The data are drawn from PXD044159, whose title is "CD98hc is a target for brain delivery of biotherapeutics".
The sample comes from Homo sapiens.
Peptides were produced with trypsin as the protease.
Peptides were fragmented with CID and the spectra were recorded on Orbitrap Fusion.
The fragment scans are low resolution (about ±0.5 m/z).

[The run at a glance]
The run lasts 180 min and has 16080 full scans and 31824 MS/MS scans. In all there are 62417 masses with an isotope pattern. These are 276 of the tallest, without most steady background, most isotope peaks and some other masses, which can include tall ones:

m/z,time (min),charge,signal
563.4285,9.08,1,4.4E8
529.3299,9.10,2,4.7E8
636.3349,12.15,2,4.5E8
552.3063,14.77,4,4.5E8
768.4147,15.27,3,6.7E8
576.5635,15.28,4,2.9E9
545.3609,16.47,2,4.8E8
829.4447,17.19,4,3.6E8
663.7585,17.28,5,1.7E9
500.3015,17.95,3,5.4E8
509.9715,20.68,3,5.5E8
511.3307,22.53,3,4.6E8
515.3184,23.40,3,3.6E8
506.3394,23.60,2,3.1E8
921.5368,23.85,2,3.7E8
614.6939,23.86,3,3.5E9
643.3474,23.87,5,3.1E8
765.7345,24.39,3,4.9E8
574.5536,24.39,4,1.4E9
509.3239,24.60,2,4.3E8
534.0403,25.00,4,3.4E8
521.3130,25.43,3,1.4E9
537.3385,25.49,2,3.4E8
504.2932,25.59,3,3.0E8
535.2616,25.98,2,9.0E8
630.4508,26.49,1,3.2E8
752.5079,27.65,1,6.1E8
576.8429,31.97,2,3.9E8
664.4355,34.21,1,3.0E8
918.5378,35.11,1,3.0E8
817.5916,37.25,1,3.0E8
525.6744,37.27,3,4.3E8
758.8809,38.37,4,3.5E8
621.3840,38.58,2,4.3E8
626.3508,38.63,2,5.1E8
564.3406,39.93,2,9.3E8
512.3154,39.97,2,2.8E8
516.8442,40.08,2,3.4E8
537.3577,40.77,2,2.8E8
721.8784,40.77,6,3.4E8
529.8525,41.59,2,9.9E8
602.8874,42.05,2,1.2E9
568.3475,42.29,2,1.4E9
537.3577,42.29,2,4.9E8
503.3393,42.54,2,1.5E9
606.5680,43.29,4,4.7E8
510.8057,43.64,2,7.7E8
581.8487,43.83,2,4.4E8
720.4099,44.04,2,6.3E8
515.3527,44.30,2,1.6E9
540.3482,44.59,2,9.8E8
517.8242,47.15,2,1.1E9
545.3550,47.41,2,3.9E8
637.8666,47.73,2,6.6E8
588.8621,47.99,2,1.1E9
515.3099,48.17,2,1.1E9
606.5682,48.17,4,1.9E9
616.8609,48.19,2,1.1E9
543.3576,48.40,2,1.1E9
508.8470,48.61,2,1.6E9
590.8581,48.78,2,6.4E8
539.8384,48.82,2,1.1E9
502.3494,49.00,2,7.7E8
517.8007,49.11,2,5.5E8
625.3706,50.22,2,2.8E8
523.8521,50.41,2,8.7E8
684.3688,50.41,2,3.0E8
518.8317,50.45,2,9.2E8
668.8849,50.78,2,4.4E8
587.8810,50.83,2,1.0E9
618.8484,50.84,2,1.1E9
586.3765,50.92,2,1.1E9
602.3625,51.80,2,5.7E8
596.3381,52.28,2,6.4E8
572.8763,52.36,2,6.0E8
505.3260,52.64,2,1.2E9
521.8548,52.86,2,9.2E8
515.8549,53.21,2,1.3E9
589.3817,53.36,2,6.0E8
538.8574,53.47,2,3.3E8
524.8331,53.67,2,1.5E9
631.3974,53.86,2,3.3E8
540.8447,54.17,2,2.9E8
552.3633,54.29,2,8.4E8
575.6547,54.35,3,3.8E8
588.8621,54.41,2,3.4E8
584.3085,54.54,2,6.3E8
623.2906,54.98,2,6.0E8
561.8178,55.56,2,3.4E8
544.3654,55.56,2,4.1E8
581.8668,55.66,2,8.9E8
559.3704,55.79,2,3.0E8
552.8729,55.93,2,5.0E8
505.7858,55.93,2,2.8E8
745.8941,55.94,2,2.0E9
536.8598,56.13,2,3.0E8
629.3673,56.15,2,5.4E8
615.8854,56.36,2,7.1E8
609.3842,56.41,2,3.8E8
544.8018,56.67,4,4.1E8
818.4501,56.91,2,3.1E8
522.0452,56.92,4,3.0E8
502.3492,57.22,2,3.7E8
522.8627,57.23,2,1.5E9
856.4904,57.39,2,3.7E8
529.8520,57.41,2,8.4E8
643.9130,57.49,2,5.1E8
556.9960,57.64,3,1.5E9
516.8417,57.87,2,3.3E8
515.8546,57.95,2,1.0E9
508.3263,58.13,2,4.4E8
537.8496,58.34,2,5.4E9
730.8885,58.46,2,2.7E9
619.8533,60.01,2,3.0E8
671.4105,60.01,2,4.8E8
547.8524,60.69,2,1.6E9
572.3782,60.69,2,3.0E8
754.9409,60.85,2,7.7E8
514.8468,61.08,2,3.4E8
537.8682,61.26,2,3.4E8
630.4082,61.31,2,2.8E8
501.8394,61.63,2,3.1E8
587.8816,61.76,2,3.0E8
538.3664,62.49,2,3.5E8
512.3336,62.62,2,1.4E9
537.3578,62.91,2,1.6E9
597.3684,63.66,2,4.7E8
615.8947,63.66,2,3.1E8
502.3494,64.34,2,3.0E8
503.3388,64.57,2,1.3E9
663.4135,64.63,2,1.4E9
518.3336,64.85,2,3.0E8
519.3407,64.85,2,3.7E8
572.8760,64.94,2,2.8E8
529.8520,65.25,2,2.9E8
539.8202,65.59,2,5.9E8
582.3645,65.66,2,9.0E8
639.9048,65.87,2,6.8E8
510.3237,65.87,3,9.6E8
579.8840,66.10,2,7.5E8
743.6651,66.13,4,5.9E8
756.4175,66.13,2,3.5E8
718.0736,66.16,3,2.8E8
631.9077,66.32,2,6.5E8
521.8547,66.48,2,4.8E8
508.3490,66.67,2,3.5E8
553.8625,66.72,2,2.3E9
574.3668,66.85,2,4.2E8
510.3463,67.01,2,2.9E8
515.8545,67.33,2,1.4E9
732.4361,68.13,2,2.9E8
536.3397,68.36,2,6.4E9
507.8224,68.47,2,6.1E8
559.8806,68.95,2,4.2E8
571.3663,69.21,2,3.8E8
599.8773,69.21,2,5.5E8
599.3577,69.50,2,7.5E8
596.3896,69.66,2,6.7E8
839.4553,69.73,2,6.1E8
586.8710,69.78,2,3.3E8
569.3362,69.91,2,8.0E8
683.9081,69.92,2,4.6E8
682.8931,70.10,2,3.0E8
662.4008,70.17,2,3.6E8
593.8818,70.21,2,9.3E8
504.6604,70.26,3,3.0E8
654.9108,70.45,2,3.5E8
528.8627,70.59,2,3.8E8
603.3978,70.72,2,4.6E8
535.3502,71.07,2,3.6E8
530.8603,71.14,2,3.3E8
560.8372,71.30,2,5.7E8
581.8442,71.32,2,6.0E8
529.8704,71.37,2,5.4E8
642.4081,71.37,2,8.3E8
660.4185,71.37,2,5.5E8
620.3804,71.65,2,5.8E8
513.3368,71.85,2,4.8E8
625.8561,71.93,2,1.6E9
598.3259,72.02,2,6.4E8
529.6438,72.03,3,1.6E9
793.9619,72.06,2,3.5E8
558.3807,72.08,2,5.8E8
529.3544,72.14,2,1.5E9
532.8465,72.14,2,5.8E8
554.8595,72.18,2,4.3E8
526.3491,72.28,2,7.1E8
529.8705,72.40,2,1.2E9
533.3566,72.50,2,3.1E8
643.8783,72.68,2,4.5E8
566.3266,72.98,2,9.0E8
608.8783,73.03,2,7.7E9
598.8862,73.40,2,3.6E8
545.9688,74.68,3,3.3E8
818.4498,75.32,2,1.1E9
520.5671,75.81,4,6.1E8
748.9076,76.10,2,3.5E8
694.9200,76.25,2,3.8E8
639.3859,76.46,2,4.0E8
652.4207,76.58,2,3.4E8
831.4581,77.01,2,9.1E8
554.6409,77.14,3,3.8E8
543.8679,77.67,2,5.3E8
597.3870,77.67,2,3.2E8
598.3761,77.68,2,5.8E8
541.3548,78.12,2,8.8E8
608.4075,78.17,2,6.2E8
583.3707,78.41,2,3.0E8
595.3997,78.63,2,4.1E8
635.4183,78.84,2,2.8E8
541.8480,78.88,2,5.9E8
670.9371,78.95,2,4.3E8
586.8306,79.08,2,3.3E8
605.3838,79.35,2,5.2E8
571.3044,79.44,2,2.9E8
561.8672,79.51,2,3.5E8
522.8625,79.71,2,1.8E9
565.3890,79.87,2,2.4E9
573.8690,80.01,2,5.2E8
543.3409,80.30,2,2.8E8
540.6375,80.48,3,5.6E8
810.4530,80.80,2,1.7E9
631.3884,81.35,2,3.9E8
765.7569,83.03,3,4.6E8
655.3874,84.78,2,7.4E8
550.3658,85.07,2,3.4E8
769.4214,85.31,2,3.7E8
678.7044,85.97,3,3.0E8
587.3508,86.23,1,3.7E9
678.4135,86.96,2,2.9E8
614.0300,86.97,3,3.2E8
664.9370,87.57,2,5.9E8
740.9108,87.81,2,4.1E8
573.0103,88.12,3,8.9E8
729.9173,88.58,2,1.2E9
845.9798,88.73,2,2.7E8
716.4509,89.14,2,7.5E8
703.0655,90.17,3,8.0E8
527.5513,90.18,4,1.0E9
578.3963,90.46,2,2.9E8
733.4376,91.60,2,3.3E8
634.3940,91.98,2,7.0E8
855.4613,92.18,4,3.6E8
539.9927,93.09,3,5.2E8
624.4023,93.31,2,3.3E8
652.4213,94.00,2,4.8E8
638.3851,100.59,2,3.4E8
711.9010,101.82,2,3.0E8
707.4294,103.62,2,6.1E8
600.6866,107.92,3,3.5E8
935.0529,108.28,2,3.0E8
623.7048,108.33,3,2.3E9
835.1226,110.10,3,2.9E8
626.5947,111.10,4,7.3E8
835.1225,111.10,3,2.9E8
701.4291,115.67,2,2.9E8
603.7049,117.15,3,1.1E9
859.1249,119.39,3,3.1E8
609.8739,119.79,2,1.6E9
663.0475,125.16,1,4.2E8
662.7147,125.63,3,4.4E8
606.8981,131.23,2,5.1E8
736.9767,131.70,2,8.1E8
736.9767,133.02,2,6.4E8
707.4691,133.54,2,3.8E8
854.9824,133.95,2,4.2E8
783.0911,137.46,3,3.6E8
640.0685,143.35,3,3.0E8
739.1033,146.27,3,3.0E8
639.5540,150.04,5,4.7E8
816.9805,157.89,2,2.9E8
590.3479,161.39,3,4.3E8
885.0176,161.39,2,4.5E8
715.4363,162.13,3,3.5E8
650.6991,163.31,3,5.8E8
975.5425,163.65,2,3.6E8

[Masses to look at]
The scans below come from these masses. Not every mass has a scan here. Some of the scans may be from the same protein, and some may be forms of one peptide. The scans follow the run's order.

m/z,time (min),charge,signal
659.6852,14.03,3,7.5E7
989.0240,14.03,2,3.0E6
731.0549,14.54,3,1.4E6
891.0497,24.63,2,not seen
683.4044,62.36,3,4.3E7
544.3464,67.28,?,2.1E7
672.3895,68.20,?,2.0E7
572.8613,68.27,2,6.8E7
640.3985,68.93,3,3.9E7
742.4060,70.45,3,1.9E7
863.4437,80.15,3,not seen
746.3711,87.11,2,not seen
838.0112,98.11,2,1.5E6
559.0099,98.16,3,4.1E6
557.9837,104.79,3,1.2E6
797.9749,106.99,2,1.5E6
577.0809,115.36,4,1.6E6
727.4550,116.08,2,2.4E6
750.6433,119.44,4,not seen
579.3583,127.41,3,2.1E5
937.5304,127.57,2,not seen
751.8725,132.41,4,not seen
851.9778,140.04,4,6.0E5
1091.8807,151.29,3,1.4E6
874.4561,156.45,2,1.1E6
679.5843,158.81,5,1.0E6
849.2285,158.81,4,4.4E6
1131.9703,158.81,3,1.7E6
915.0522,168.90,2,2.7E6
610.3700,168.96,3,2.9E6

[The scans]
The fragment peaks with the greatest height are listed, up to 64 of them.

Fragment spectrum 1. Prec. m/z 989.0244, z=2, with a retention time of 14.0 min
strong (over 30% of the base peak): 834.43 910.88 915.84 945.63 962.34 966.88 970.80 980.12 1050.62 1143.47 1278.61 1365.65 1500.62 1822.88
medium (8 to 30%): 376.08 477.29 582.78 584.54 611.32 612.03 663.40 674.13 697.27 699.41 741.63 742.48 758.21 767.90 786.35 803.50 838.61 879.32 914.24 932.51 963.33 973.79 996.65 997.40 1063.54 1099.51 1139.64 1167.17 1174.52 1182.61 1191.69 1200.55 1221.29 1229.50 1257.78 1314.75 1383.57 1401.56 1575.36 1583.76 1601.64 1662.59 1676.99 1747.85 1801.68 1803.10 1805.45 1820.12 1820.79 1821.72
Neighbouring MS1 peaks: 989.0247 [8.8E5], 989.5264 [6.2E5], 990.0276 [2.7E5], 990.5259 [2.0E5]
Ranked matches:
1) [+229.1629]-ASSHSSQTQGGGSVTK[+229.1629], probability 0.99
Marked peaks: 376.08 is y1+, 477.29 is y2+, 663.40 is y4+, 834.43 is y7+, 962.34 is y8+, 1063.54 is y9+, 1191.69 is y10+, 1278.61 is y11+, 1365.65 is y12+, 699.41 is b5+, 786.35 is b6+, 1143.47 is b9+, 1200.55 is b10+, 1401.56 is b13+, 1500.62 is b14+, 1601.64 is b15+, 997.40 is b8-H2O+, 1383.57 is b13-H2O+, 1583.76 is b15-H2O+, 980.12 is precursor-H2O++, 963.33 is y8+ M+1

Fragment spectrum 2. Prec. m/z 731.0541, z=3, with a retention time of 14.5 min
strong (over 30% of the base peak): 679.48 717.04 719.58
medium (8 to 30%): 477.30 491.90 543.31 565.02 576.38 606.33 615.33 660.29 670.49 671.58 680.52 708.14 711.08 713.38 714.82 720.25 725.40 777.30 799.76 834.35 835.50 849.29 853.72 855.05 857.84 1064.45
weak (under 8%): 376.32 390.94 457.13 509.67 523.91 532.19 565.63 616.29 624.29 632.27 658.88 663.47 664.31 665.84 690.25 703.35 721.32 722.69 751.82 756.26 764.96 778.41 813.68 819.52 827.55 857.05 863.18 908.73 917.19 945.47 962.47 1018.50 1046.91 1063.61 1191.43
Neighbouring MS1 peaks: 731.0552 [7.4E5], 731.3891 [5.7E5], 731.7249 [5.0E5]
Against scan 1, the neutral mass is about 214.11 Da heavier. The peaks in common include scan 1's y1+, y2+, y4+, y7+, y8+ and y9+.
Ranked matches:
1) [+229.1629]-GRASSHSSQ[+0.9840]TQGGGSVTK[+229.1629], probability 0.70
2) something else, probability 0.30
Marked peaks: 376.32 is y1+, 477.30 is y2+, 576.38 is y3+, 663.47 is y4+, 720.25 is y5+, 777.30 is y6+, 834.35 is y7+, 962.47 is y8+, 1063.61 is y9+, 532.19 is y9++, 565.02 is b9++, 615.33 is b10++, 679.48 is b11++, 708.14 is b12++, 764.96 is b14++, 857.84 is b16++, 703.35 is y5-NH3+, 945.47 is y8-NH3+, 660.29 is a5+, 606.33 is b10-H2O++ or b17+++, 799.76 is b15-NH3++ or b15-H2O++, 721.32 is y5+ M+1, 835.50 is y7+ M+1

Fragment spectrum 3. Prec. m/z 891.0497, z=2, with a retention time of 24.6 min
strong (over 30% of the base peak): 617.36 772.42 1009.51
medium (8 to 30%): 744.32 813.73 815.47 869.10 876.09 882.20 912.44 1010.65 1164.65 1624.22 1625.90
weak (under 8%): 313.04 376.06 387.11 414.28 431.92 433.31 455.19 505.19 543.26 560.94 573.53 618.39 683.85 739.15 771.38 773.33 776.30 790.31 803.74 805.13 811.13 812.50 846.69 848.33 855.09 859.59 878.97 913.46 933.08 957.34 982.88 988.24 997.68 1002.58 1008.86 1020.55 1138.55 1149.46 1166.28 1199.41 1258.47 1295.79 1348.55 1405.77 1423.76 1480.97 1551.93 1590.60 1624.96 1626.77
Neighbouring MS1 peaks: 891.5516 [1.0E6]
Ranked matches:
1) [+229.1629]-GQK[+229.1629]PPPTPSGK[+229.1629], probability 0.99
Marked peaks: 376.06 is y1+, 433.31 is y2+, 617.36 is y4+, 815.47 is y6+, 912.44 is y7+, 1009.51 is y8+, 505.19 is y8++, 683.85 is y9++, 772.42 is b3+, 1164.65 is b7+, 1405.77 is b10+, 387.11 is a2+, 744.32 is a3+, 882.20 is precursor-H2O++, 618.39 is y4+ M+1, 773.33 is b3+ M+1, 913.46 is y7+ M+1, 1010.65 is y8+ M+1

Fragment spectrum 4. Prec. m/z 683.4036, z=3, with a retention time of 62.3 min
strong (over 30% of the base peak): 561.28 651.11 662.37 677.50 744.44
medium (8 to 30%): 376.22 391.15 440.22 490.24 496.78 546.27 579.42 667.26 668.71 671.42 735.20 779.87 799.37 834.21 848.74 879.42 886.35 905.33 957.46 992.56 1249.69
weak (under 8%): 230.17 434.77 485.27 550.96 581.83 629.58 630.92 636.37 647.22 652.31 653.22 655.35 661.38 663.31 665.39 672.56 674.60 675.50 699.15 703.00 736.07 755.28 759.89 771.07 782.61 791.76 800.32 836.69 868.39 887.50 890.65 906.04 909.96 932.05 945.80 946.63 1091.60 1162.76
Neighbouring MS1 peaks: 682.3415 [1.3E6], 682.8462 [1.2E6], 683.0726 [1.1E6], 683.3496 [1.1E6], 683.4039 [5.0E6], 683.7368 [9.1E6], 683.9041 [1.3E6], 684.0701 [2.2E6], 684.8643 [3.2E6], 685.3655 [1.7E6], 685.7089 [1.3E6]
Ranked matches:
1) [+229.1629]-PASPTPVIVASHTANK[+229.1629], probability 0.99
Marked peaks: 376.22 is y1+, 490.24 is y2+, 561.28 is y3+, 662.37 is y4+, 799.37 is y5+, 886.35 is y6+, 957.46 is y7+, 782.61 is y13++, 485.27 is b3+, 879.42 is b7+, 440.22 is b7++, 992.56 is b8+, 496.78 is b8++, 1091.60 is b9+, 546.27 is b9++, 1162.76 is b10+, 581.83 is b10++, 1249.69 is b11+, 744.44 is b13++, 779.87 is b14++, 868.39 is y6-H2O+, 665.39 is b5-H2O+, 655.35 is a5+, 677.50 is precursor-H2O+++, 663.31 is y4+ M+1, 800.32 is y5+ M+1, 887.50 is y6+ M+1

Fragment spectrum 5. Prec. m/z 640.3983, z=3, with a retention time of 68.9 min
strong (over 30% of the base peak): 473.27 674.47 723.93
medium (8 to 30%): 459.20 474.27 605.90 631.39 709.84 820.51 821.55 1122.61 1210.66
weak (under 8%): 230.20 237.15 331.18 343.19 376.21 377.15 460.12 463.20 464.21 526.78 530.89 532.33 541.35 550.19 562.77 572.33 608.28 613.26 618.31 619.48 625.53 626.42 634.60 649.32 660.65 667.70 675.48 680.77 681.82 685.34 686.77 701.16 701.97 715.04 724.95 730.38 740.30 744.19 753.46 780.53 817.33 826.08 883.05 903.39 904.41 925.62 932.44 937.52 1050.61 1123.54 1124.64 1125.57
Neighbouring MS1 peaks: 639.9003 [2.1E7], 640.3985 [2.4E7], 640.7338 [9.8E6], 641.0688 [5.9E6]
Ranked matches:
1) [+229.1629]-IRPTAVTLEHVPK[+229.1629], probability 0.98
Marked peaks: 376.21 is y1+, 473.27 is y2+, 572.33 is y3+, 526.78 is y7++, 343.19 is b1+, 541.35 is b8++, 1210.66 is b9+, 605.90 is b9++, 674.47 is b10++, 723.93 is b11++, 820.51 is y5-H2O+, 474.27 is y2+ M+1

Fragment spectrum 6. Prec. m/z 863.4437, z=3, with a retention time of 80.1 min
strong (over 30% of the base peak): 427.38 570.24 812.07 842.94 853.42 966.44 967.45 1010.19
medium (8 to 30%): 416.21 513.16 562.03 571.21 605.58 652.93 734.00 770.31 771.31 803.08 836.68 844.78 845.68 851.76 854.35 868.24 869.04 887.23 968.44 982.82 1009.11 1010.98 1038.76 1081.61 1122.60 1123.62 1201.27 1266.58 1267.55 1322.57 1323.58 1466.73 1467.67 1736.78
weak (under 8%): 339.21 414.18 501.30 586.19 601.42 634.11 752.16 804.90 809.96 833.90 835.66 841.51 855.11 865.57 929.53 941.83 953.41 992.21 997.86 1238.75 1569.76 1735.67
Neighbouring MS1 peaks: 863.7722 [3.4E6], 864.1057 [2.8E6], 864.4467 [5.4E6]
Ranked matches: none found

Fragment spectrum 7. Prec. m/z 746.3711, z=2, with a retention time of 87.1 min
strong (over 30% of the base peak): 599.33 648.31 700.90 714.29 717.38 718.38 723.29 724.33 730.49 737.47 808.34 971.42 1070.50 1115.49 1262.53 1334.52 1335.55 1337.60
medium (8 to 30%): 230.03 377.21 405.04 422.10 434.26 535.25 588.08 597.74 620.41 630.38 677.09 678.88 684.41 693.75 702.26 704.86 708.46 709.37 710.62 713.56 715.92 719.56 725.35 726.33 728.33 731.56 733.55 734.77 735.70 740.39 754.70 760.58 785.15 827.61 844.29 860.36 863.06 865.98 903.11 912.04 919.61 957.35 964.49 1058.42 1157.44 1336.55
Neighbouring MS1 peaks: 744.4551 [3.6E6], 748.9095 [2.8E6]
Ranked matches:
1) [+229.1629]-FGTIC[+57.0215]YVSC[+57.0215]R, probability 0.99
Marked peaks: 422.10 is y3+, 844.29 is y6+, 957.35 is y7+, 1058.42 is y8+, 1115.49 is y9+, 377.21 is b1+, 434.26 is b2+, 535.25 is b3+, 648.31 is b4+, 808.34 is b5+, 971.42 is b6+, 1070.50 is b7+, 1157.44 is b8+, 630.38 is b4-H2O+, 620.41 is a4+, 737.47 is precursor-H2O++

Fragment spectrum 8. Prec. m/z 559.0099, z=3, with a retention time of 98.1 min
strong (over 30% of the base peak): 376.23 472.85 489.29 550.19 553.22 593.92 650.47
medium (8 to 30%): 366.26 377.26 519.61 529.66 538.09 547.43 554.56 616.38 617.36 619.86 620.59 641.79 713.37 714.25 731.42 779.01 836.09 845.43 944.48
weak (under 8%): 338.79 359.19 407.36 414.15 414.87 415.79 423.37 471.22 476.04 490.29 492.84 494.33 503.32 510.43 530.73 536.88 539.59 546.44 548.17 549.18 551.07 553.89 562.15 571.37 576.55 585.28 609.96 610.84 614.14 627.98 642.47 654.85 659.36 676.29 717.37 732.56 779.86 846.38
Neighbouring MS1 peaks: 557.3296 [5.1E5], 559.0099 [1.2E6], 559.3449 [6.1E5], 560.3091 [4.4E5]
Ranked matches:
1) [+229.1629]-SSVLTQVNQLK[+229.1629], probability 0.99
Marked peaks: 376.23 is y1+, 489.29 is y2+, 617.36 is y3+, 731.42 is y4+, 366.26 is y4++, 415.79 is y5++, 503.32 is b3+, 616.38 is b4+, 717.37 is b5+, 845.43 is b6+, 944.48 is b7+, 472.85 is b7++, 529.66 is b8++, 593.92 is b9++, 650.47 is b10++, 713.37 is y4-H2O+, 553.22 is precursor-H2O+++, 377.26 is y1+ M+1, 490.29 is y2+ M+1, 732.56 is y4+ M+1, 846.38 is b6+ M+1

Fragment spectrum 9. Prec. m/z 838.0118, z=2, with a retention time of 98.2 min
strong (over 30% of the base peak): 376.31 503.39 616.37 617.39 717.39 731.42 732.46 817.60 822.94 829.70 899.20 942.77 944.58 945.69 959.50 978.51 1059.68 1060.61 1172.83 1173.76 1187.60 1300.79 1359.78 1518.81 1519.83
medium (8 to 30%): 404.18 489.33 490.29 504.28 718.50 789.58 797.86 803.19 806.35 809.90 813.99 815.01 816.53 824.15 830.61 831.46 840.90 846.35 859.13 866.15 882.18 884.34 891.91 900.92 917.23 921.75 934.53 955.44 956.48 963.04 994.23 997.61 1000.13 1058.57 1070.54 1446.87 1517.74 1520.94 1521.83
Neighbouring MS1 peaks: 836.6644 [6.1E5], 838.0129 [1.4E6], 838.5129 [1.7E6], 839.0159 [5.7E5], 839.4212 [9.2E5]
The same neutral mass as scan 8, at another charge and at about the same time. Recurring here: scan 8's b3+, b4+, b5+, b7+, y2+ and y4+.
Ranked matches:
1) [+229.1629]-SSVLTQVNQLK[+229.1629], probability 0.99
Marked peaks: 489.33 is y2+, 731.42 is y4+, 1059.68 is y7+, 1172.83 is y8+, 404.18 is b2+, 503.39 is b3+, 616.37 is b4+, 717.39 is b5+, 944.58 is b7+, 1058.57 is b8+, 376.31 is y1+ or a2+

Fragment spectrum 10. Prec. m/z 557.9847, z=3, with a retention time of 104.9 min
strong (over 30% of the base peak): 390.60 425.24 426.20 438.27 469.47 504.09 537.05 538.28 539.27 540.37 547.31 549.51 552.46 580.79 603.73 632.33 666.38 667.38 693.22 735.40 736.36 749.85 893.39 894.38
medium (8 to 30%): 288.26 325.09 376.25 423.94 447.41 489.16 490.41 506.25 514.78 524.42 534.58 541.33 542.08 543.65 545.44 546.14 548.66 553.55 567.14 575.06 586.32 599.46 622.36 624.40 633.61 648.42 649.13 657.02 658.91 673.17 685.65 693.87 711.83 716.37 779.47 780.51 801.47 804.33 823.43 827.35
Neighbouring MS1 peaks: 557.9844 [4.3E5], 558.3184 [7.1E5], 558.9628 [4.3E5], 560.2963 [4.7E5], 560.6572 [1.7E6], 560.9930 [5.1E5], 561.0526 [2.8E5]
Ranked matches:
1) [+229.1629]-VFGSDSALQIHLR, probability 0.99
Marked peaks: 288.26 is y2+, 425.24 is y3+, 538.28 is y4+, 666.38 is y5+, 779.47 is y6+, 390.60 is y6++, 469.47 is y8++, 735.40 is b5+, 893.39 is b7+, 447.41 is b7++, 504.09 is b8++, 624.40 is b10++, 693.22 is b11++, 749.85 is b12++, 438.27 is b7-H2O++

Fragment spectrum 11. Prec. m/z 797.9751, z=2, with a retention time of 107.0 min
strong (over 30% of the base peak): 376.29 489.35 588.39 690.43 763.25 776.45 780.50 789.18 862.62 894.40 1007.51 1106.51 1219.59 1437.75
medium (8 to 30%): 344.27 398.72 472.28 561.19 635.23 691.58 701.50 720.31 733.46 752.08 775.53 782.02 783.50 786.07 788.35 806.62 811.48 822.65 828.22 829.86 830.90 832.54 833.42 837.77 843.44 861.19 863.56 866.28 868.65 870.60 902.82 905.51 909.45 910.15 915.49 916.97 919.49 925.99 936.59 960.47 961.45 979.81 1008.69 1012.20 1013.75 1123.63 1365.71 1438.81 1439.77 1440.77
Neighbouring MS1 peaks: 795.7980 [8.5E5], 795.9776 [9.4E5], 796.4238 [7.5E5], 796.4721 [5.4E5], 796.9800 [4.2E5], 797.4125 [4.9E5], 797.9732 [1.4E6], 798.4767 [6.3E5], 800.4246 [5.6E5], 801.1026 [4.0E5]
Ranked matches:
1) [+229.1629]-NQYQMLVLK[+229.1629], probability 0.99
Marked peaks: 376.29 is y1+, 489.35 is y2+, 588.39 is y3+, 701.50 is y4+, 832.54 is y5+, 960.47 is y6+, 1123.63 is y7+, 344.27 is b1+, 472.28 is b2+, 635.23 is b3+, 763.25 is b4+, 894.40 is b5+, 1007.51 is b6+, 1106.51 is b7+, 1219.59 is b8+, 789.18 is precursor-H2O++, 833.42 is y5+ M+1, 961.45 is y6+ M+1, 1008.69 is b6+ M+1

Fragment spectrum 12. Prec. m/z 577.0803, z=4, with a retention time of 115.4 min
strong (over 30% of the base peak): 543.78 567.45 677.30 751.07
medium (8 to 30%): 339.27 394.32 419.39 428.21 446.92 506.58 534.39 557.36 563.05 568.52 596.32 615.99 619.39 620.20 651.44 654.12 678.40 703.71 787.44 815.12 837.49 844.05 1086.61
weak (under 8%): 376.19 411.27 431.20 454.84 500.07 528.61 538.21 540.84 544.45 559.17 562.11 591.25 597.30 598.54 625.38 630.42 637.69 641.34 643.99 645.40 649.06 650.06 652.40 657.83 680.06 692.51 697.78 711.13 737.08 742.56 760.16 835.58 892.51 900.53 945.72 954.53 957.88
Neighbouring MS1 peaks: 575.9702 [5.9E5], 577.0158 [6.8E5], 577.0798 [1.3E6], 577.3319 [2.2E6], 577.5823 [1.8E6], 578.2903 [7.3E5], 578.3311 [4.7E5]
Ranked matches:
1) [+229.1629]-YLLPAIVHINHQPYLER, probability 0.99
Marked peaks: 677.30 is y5+, 339.27 is y5++, 654.12 is y10++, 703.71 is y11++, 844.05 is y14++, 619.39 is b3+, 787.44 is b5+, 625.38 is b9++, 751.07 is b11++, 815.12 is b12++, 543.78 is b12+++, 678.40 is y5+ M+1

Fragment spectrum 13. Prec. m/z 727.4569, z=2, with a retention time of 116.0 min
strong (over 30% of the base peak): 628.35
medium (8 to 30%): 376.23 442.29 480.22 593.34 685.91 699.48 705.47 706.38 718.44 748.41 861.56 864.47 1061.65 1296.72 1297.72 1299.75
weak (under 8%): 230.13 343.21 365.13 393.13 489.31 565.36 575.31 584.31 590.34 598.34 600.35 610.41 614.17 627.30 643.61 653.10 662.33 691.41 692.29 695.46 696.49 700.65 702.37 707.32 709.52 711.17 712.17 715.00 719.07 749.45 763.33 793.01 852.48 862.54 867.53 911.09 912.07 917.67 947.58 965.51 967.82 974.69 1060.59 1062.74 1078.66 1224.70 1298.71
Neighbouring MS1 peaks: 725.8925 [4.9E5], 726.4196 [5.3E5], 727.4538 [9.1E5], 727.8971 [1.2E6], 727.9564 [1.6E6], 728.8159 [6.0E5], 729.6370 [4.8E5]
Ranked matches:
1) [+229.1629]-YSILGTTLK[+229.1629], probability 0.99
Marked peaks: 376.23 is y1+, 489.31 is y2+, 590.34 is y3+, 691.41 is y4+, 748.41 is y5+, 861.56 is y6+, 974.69 is y7+, 1061.65 is y8+, 393.13 is b1+, 480.22 is b2+, 593.34 is b3+, 706.38 is b4+, 763.33 is b5+, 864.47 is b6+, 965.51 is b7+, 1078.66 is b8+, 575.31 is b3-H2O+, 947.58 is b7-H2O+, 1060.59 is b8-H2O+, 365.13 is a1+, 565.36 is a3+, 718.44 is precursor-H2O++, 692.29 is y4+ M+1, 707.32 is b4+ M+1, 749.45 is y5+ M+1, 862.54 is y6+ M+1, 1062.74 is y8+ M+1

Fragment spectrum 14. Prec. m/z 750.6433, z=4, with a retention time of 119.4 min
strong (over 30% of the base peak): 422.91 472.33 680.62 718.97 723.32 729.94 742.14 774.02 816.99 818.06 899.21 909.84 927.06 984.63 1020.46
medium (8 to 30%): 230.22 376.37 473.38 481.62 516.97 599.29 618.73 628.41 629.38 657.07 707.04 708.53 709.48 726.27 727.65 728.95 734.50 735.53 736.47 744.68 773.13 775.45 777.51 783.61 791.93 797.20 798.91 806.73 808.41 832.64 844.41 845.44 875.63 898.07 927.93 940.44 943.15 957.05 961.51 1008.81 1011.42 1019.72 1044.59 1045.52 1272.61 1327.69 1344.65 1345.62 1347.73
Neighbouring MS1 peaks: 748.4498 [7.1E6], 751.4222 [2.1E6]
Ranked matches:
1) [+229.1629]-VVTVFSVADGYSENNVFYGHHAK[+229.1629] with an M+1 precursor, probability 0.35
2) [+229.1629]-VVTVFSVADGYSENN[+0.9840]VFYGHHAK[+229.1629], probability 0.15
3) [+229.1629]-VVTVFSVADGYSEN[+0.9840]NVFYGHHAK[+229.1629], probability 0.10
4) something else, probability 0.40
Marked peaks, assuming the first: 376.37 is y1+, 708.53 is y10++, 773.13 is y11++, 898.07 is y13++, 599.29 is y13+++, 1019.72 is y16++, 742.14 is y18+++, 628.41 is b4+, 775.45 is b5+, 961.51 is b7+, 718.97 is b12-H2O++, 783.61 is b13-H2O++, 1020.46 is b17-H2O++

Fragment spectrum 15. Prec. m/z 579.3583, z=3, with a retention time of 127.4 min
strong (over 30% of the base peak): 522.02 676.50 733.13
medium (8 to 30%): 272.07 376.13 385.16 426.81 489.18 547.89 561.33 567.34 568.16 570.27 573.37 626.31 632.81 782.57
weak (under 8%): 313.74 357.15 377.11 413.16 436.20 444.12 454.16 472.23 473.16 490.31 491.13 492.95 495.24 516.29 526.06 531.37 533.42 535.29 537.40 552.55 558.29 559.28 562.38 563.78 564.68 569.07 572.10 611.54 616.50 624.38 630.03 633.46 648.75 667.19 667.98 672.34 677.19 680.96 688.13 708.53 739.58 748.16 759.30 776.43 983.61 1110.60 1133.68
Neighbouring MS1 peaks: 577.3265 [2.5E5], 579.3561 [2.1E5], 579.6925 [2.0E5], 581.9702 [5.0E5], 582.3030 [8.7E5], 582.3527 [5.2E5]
Ranked matches:
1) TAVISIGNQLLHLK[+229.1629], probability 0.99
Marked peaks: 376.13 is y1+, 489.18 is y2+, 626.31 is y3+, 426.81 is y5++, 547.89 is y7++, 632.81 is y9++, 676.50 is y10++, 733.13 is y11++, 782.57 is y12++, 522.02 is y12+++, 272.07 is b3+, 385.16 is b4+, 1110.60 is b11+, 680.96 is b13++, 454.16 is b5-H2O+, 567.34 is b6-H2O+ or y8-H2O++, 573.37 is precursor-H2O+++, 377.11 is y1+ M+1

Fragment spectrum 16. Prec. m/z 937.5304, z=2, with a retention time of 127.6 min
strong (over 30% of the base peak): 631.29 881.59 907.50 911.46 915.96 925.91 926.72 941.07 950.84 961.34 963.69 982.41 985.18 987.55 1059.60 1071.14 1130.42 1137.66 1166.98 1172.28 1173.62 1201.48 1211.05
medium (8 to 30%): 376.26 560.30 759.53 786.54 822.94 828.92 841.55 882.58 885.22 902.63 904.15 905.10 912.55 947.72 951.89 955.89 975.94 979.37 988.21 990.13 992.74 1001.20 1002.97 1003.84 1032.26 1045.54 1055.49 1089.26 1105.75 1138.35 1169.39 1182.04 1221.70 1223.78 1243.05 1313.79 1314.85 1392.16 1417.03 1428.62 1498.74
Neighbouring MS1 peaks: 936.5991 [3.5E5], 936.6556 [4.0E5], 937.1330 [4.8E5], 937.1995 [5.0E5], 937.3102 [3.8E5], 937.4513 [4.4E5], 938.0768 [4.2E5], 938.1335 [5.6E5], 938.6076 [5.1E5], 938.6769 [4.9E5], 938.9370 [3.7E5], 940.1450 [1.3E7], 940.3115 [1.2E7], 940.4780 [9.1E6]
Ranked matches:
1) [+229.1629]-SENAGAQGWLAALK[+229.1629], probability 0.65
2) something else, probability 0.35
Marked peaks: 376.26 is y1+, 987.55 is y7+, 1428.62 is y12+, 1130.42 is b9+, 1498.74 is b13+, 560.30 is y3+ or b3+, 631.29 is b4+ or y4+

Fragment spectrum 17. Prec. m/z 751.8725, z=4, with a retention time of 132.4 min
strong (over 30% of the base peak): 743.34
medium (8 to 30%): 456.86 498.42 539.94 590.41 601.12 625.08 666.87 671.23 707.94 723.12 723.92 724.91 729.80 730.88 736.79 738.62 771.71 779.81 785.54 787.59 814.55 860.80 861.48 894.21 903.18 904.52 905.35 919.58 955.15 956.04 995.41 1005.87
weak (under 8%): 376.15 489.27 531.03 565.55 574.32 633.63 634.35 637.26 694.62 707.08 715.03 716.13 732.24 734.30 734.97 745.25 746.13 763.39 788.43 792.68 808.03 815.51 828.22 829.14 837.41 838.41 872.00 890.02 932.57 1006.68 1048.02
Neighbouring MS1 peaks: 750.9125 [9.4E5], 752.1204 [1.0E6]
Ranked matches:
1) [+229.1629]-NFFQQTTTSFQNMAFQDHPEK[+229.1629], probability 0.99
Marked peaks: 376.15 is y1+, 787.59 is y11++, 860.80 is y12++, 904.52 is y13++, 955.15 is y14++, 1005.87 is y15++, 995.41 is b6+, 903.18 is b13++

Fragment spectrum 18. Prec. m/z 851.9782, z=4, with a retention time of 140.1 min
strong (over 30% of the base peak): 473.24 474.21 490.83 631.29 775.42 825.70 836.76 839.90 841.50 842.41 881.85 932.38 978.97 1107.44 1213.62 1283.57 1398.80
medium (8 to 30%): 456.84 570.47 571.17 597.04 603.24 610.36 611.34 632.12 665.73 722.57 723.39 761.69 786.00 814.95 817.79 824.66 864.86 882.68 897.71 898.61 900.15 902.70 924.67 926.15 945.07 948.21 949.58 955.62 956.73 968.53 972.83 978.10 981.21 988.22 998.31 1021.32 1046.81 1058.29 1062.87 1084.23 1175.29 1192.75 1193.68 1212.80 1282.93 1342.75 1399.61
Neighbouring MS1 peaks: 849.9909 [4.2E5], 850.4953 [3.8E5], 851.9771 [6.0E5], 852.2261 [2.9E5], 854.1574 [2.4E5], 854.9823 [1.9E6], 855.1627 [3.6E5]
Ranked matches:
1) [+229.1629]-ASGWPLPTNEEMTLVK[+229.1629]PDGTVLHPK[+229.1629], probability 0.99
Marked peaks: 473.24 is y2+, 610.36 is y3+, 723.39 is y4+, 490.83 is y7++, 1192.75 is y9+, 597.04 is y9++, 775.42 is y10++, 881.85 is y12++, 932.38 is y13++, 1282.93 is y19++, 631.29 is b4+, 841.50 is b6+, 1107.44 is b16++, 1213.62 is b18++, 474.21 is y2+ M+1, 632.12 is b4+ M+1, 842.41 is b6+ M+1, 1193.68 is y9+ M+1

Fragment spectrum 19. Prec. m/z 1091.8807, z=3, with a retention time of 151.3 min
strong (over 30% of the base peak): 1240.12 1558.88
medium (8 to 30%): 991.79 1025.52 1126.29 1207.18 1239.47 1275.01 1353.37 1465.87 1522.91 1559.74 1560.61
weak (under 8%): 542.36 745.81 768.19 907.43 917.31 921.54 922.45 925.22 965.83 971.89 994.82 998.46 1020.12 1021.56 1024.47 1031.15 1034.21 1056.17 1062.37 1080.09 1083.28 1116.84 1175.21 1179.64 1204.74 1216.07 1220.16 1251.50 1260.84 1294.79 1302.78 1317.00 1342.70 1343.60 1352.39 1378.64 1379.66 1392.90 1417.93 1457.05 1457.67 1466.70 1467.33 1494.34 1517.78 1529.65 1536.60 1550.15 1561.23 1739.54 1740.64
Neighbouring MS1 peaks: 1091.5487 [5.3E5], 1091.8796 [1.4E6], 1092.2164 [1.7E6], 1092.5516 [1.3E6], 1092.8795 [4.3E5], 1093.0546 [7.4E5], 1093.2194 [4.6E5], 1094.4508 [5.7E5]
Ranked matches:
1) [+229.1629]-GGPEVQQVPAGERPLWFIC[+57.0215]SGMGTQ[+0.9840]WR, probability 0.60
2) something else, probability 0.40
Marked peaks: 1529.65 is y12+, 1175.21 is y20++, 1465.87 is y25++, 1494.34 is y26++, 1024.47 is b8+, 1378.64 is b12+, 768.19 is b13++, 1392.90 is b24++, 907.43 is b7-H2O+, 1240.12 is b21-NH3++, 1239.47 is y21++ or b21-H2O++

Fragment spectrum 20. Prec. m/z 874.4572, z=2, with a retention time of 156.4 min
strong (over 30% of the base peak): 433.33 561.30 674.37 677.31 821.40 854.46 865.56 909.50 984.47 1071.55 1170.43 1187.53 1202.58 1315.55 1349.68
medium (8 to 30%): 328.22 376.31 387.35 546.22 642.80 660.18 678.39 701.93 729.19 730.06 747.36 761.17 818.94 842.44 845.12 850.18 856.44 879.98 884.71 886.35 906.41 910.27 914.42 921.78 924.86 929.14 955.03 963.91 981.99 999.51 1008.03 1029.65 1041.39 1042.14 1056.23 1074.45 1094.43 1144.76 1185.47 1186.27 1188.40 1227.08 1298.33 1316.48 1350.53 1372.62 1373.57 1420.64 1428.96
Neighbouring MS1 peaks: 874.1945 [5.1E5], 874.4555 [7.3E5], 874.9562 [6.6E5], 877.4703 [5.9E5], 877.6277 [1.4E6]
Ranked matches:
1) NNVAFMSYFLQGK[+229.1629], probability 0.99
Marked peaks: 376.31 is y1+, 433.33 is y2+, 561.30 is y3+, 674.37 is y4+, 821.40 is y5+, 984.47 is y6+, 1071.55 is y7+, 1202.58 is y8+, 1349.68 is y9+, 1420.64 is y10+, 328.22 is b3+, 546.22 is b5+, 677.31 is b6+, 1074.45 is b9+, 1187.53 is b10+, 1315.55 is b11+, 1372.62 is b12+, 660.18 is b6-NH3+, 747.36 is b7-NH3+, 1170.43 is b10-NH3+, 865.56 is precursor-H2O++, 1188.40 is b10+ M+1, 1316.48 is b11+ M+1, 1350.53 is y9+ M+1, 1373.57 is b12+ M+1

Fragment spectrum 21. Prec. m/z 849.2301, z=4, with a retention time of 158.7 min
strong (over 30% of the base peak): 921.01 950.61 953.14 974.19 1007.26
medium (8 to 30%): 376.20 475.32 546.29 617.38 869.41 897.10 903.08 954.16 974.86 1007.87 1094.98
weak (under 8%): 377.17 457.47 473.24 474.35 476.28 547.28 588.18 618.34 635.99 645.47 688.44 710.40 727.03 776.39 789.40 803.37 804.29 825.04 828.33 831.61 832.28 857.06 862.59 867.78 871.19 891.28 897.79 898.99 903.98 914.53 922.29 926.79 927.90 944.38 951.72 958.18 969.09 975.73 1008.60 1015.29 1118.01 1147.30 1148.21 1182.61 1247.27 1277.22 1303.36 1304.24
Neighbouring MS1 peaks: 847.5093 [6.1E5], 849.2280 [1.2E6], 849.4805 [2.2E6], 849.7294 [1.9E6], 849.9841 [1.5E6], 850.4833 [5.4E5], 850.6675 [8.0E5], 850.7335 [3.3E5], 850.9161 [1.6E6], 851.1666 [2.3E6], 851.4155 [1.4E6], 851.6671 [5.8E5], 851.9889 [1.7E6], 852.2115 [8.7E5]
Ranked matches:
1) [+229.1629]-SLQENIAYGLTQK[+229.1629]PTMEEITAAAVK[+229.1629], probability 0.99
Marked peaks: 376.20 is y1+, 475.32 is y2+, 546.29 is y3+, 617.38 is y4+, 688.44 is y5+, 789.40 is y6+, 1094.98 is y16++, 914.53 is b6+, 953.14 is b13++, 1303.36 is b19++, 377.17 is y1+ M+1, 476.28 is y2+ M+1, 547.28 is y3+ M+1, 618.34 is y4+ M+1

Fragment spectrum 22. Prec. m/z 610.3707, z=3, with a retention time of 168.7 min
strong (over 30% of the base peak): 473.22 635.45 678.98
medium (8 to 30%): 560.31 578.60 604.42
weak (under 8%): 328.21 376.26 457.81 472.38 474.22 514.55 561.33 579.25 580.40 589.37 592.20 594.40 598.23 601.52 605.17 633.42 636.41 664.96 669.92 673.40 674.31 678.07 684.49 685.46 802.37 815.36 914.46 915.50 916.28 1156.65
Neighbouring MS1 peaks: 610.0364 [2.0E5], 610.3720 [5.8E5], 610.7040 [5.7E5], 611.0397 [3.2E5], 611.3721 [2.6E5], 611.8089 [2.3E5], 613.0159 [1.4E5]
Ranked matches:
1) [+229.1629]-VLQNMVLELSPK[+229.1629], probability 0.99
Marked peaks: 376.26 is y1+, 473.22 is y2+, 560.31 is y3+, 673.40 is y4+, 684.49 is b4+, 914.46 is b6+, 457.81 is b6++, 514.55 is b7++, 1156.65 is b8+, 578.60 is b8++, 635.45 is b9++, 678.98 is b10++, 669.92 is b10-H2O++, 604.42 is precursor-H2O+++, 474.22 is y2+ M+1, 561.33 is y3+ M+1, 685.46 is b4+ M+1

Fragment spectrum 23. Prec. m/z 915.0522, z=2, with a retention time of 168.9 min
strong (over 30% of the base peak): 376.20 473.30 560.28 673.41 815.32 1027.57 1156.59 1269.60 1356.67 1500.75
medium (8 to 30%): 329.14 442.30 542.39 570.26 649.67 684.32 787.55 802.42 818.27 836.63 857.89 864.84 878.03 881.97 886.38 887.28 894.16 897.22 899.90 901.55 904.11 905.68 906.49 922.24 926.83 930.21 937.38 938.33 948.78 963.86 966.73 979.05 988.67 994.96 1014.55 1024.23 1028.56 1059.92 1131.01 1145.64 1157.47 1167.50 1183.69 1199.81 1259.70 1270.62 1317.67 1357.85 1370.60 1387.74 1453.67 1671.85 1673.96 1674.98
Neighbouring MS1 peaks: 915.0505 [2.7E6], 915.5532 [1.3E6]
Same neutral mass as scan 22, in a different charge state and at about the same time. Recurring here: that scan's b4+, b8+, y1+, y2+, y3+ and y4+.
Ranked matches:
1) [+229.1629]-VLQNMVLELSPK[+229.1629], probability 0.98
Marked peaks: 376.20 is y1+, 473.30 is y2+, 560.28 is y3+, 673.41 is y4+, 802.42 is y5+, 1014.55 is y7+, 1145.64 is y8+, 1259.70 is y9+, 1387.74 is y10+, 1500.75 is y11+, 329.14 is b1+, 442.30 is b2+, 570.26 is b3+, 684.32 is b4+, 815.32 is b5+, 1027.57 is b7+, 1156.59 is b8+, 1269.60 is b9+, 1356.67 is b10+, 1453.67 is b11+, 542.39 is a3+, 1028.56 is b7+ M+1, 1157.47 is b8+ M+1, 1270.62 is b9+ M+1, 1357.85 is b10+ M+1

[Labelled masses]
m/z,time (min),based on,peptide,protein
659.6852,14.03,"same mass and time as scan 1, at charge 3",[+229.1629]-ASSHSSQTQGGGSVTK[+229.1629],LMNA
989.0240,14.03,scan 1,[+229.1629]-ASSHSSQTQGGGSVTK[+229.1629],LMNA
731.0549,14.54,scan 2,[+229.1629]-GRASSHSSQ[+0.9840]TQGGGSVTK[+229.1629] (uncertain),"LMNA, if the peptide is right"
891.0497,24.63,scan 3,[+229.1629]-GQK[+229.1629]PPPTPSGK[+229.1629],FARP1
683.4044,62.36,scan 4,[+229.1629]-PASPTPVIVASHTANK[+229.1629],COPB2
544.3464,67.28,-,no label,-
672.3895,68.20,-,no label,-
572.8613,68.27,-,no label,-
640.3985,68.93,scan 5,[+229.1629]-IRPTAVTLEHVPK[+229.1629],SUN2
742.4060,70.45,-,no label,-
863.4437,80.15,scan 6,no label,-
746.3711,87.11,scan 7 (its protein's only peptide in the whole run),[+229.1629]-FGTIC[+57.0215]YVSC[+57.0215]R,SVEP1 (rests on one peptide)
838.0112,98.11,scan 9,[+229.1629]-SSVLTQVNQLK[+229.1629],SYNE2
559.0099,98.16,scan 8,[+229.1629]-SSVLTQVNQLK[+229.1629],SYNE2
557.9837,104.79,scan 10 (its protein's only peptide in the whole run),[+229.1629]-VFGSDSALQIHLR,SALL1 (or a close relative) (rests on one peptide)
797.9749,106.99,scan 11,[+229.1629]-NQYQMLVLK[+229.1629],SYNE2
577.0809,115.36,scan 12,[+229.1629]-YLLPAIVHINHQPYLER,DDX17
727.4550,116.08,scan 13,[+229.1629]-YSILGTTLK[+229.1629],WDR1
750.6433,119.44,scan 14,[+229.1629]-VVTVFSVADGYSENNVFYGHHAK[+229.1629] with an M+1 precursor (only a guess),"WDR1, if the peptide is right"
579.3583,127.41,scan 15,TAVISIGNQLLHLK[+229.1629],SYNE2
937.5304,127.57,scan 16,[+229.1629]-SENAGAQGWLAALK[+229.1629] (uncertain),"TAP1, if the peptide is right"
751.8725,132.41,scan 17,[+229.1629]-NFFQQTTTSFQNMAFQDHPEK[+229.1629],SYNE2
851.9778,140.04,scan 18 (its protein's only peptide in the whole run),[+229.1629]-ASGWPLPTNEEMTLVK[+229.1629]PDGTVLHPK[+229.1629],TEK (rests on one peptide)
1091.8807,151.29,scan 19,[+229.1629]-GGPEVQQVPAGERPLWFIC[+57.0215]SGMGTQ[+0.9840]WR (uncertain),"FASN, if the peptide is right"
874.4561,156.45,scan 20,NNVAFMSYFLQGK[+229.1629],COPB2
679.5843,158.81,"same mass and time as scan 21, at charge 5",[+229.1629]-SLQENIAYGLTQK[+229.1629]PTMEEITAAAVK[+229.1629],TAP1
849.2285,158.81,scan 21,[+229.1629]-SLQENIAYGLTQK[+229.1629]PTMEEITAAAVK[+229.1629],TAP1
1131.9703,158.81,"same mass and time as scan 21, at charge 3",[+229.1629]-SLQENIAYGLTQK[+229.1629]PTMEEITAAAVK[+229.1629],TAP1
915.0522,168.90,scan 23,[+229.1629]-VLQNMVLELSPK[+229.1629],SYNE2
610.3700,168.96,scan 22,[+229.1629]-VLQNMVLELSPK[+229.1629],SYNE2

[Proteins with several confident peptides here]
- Scans 4 and 20: 2 peptides of Coatomer subunit beta' (COPB2, P35606). These scans cover residues 725-737 and 857-872 of its 906 residues.
- Scans 8, 9, 11, 15, 17, 22 and 23: 5 peptides of Nesprin-2 (SYNE2, Q8WXH0). These scans cover residues 2813-2821, 3136-3147, 3597-3617, 5006-5019 and 5259-5269 of its 6885 residues.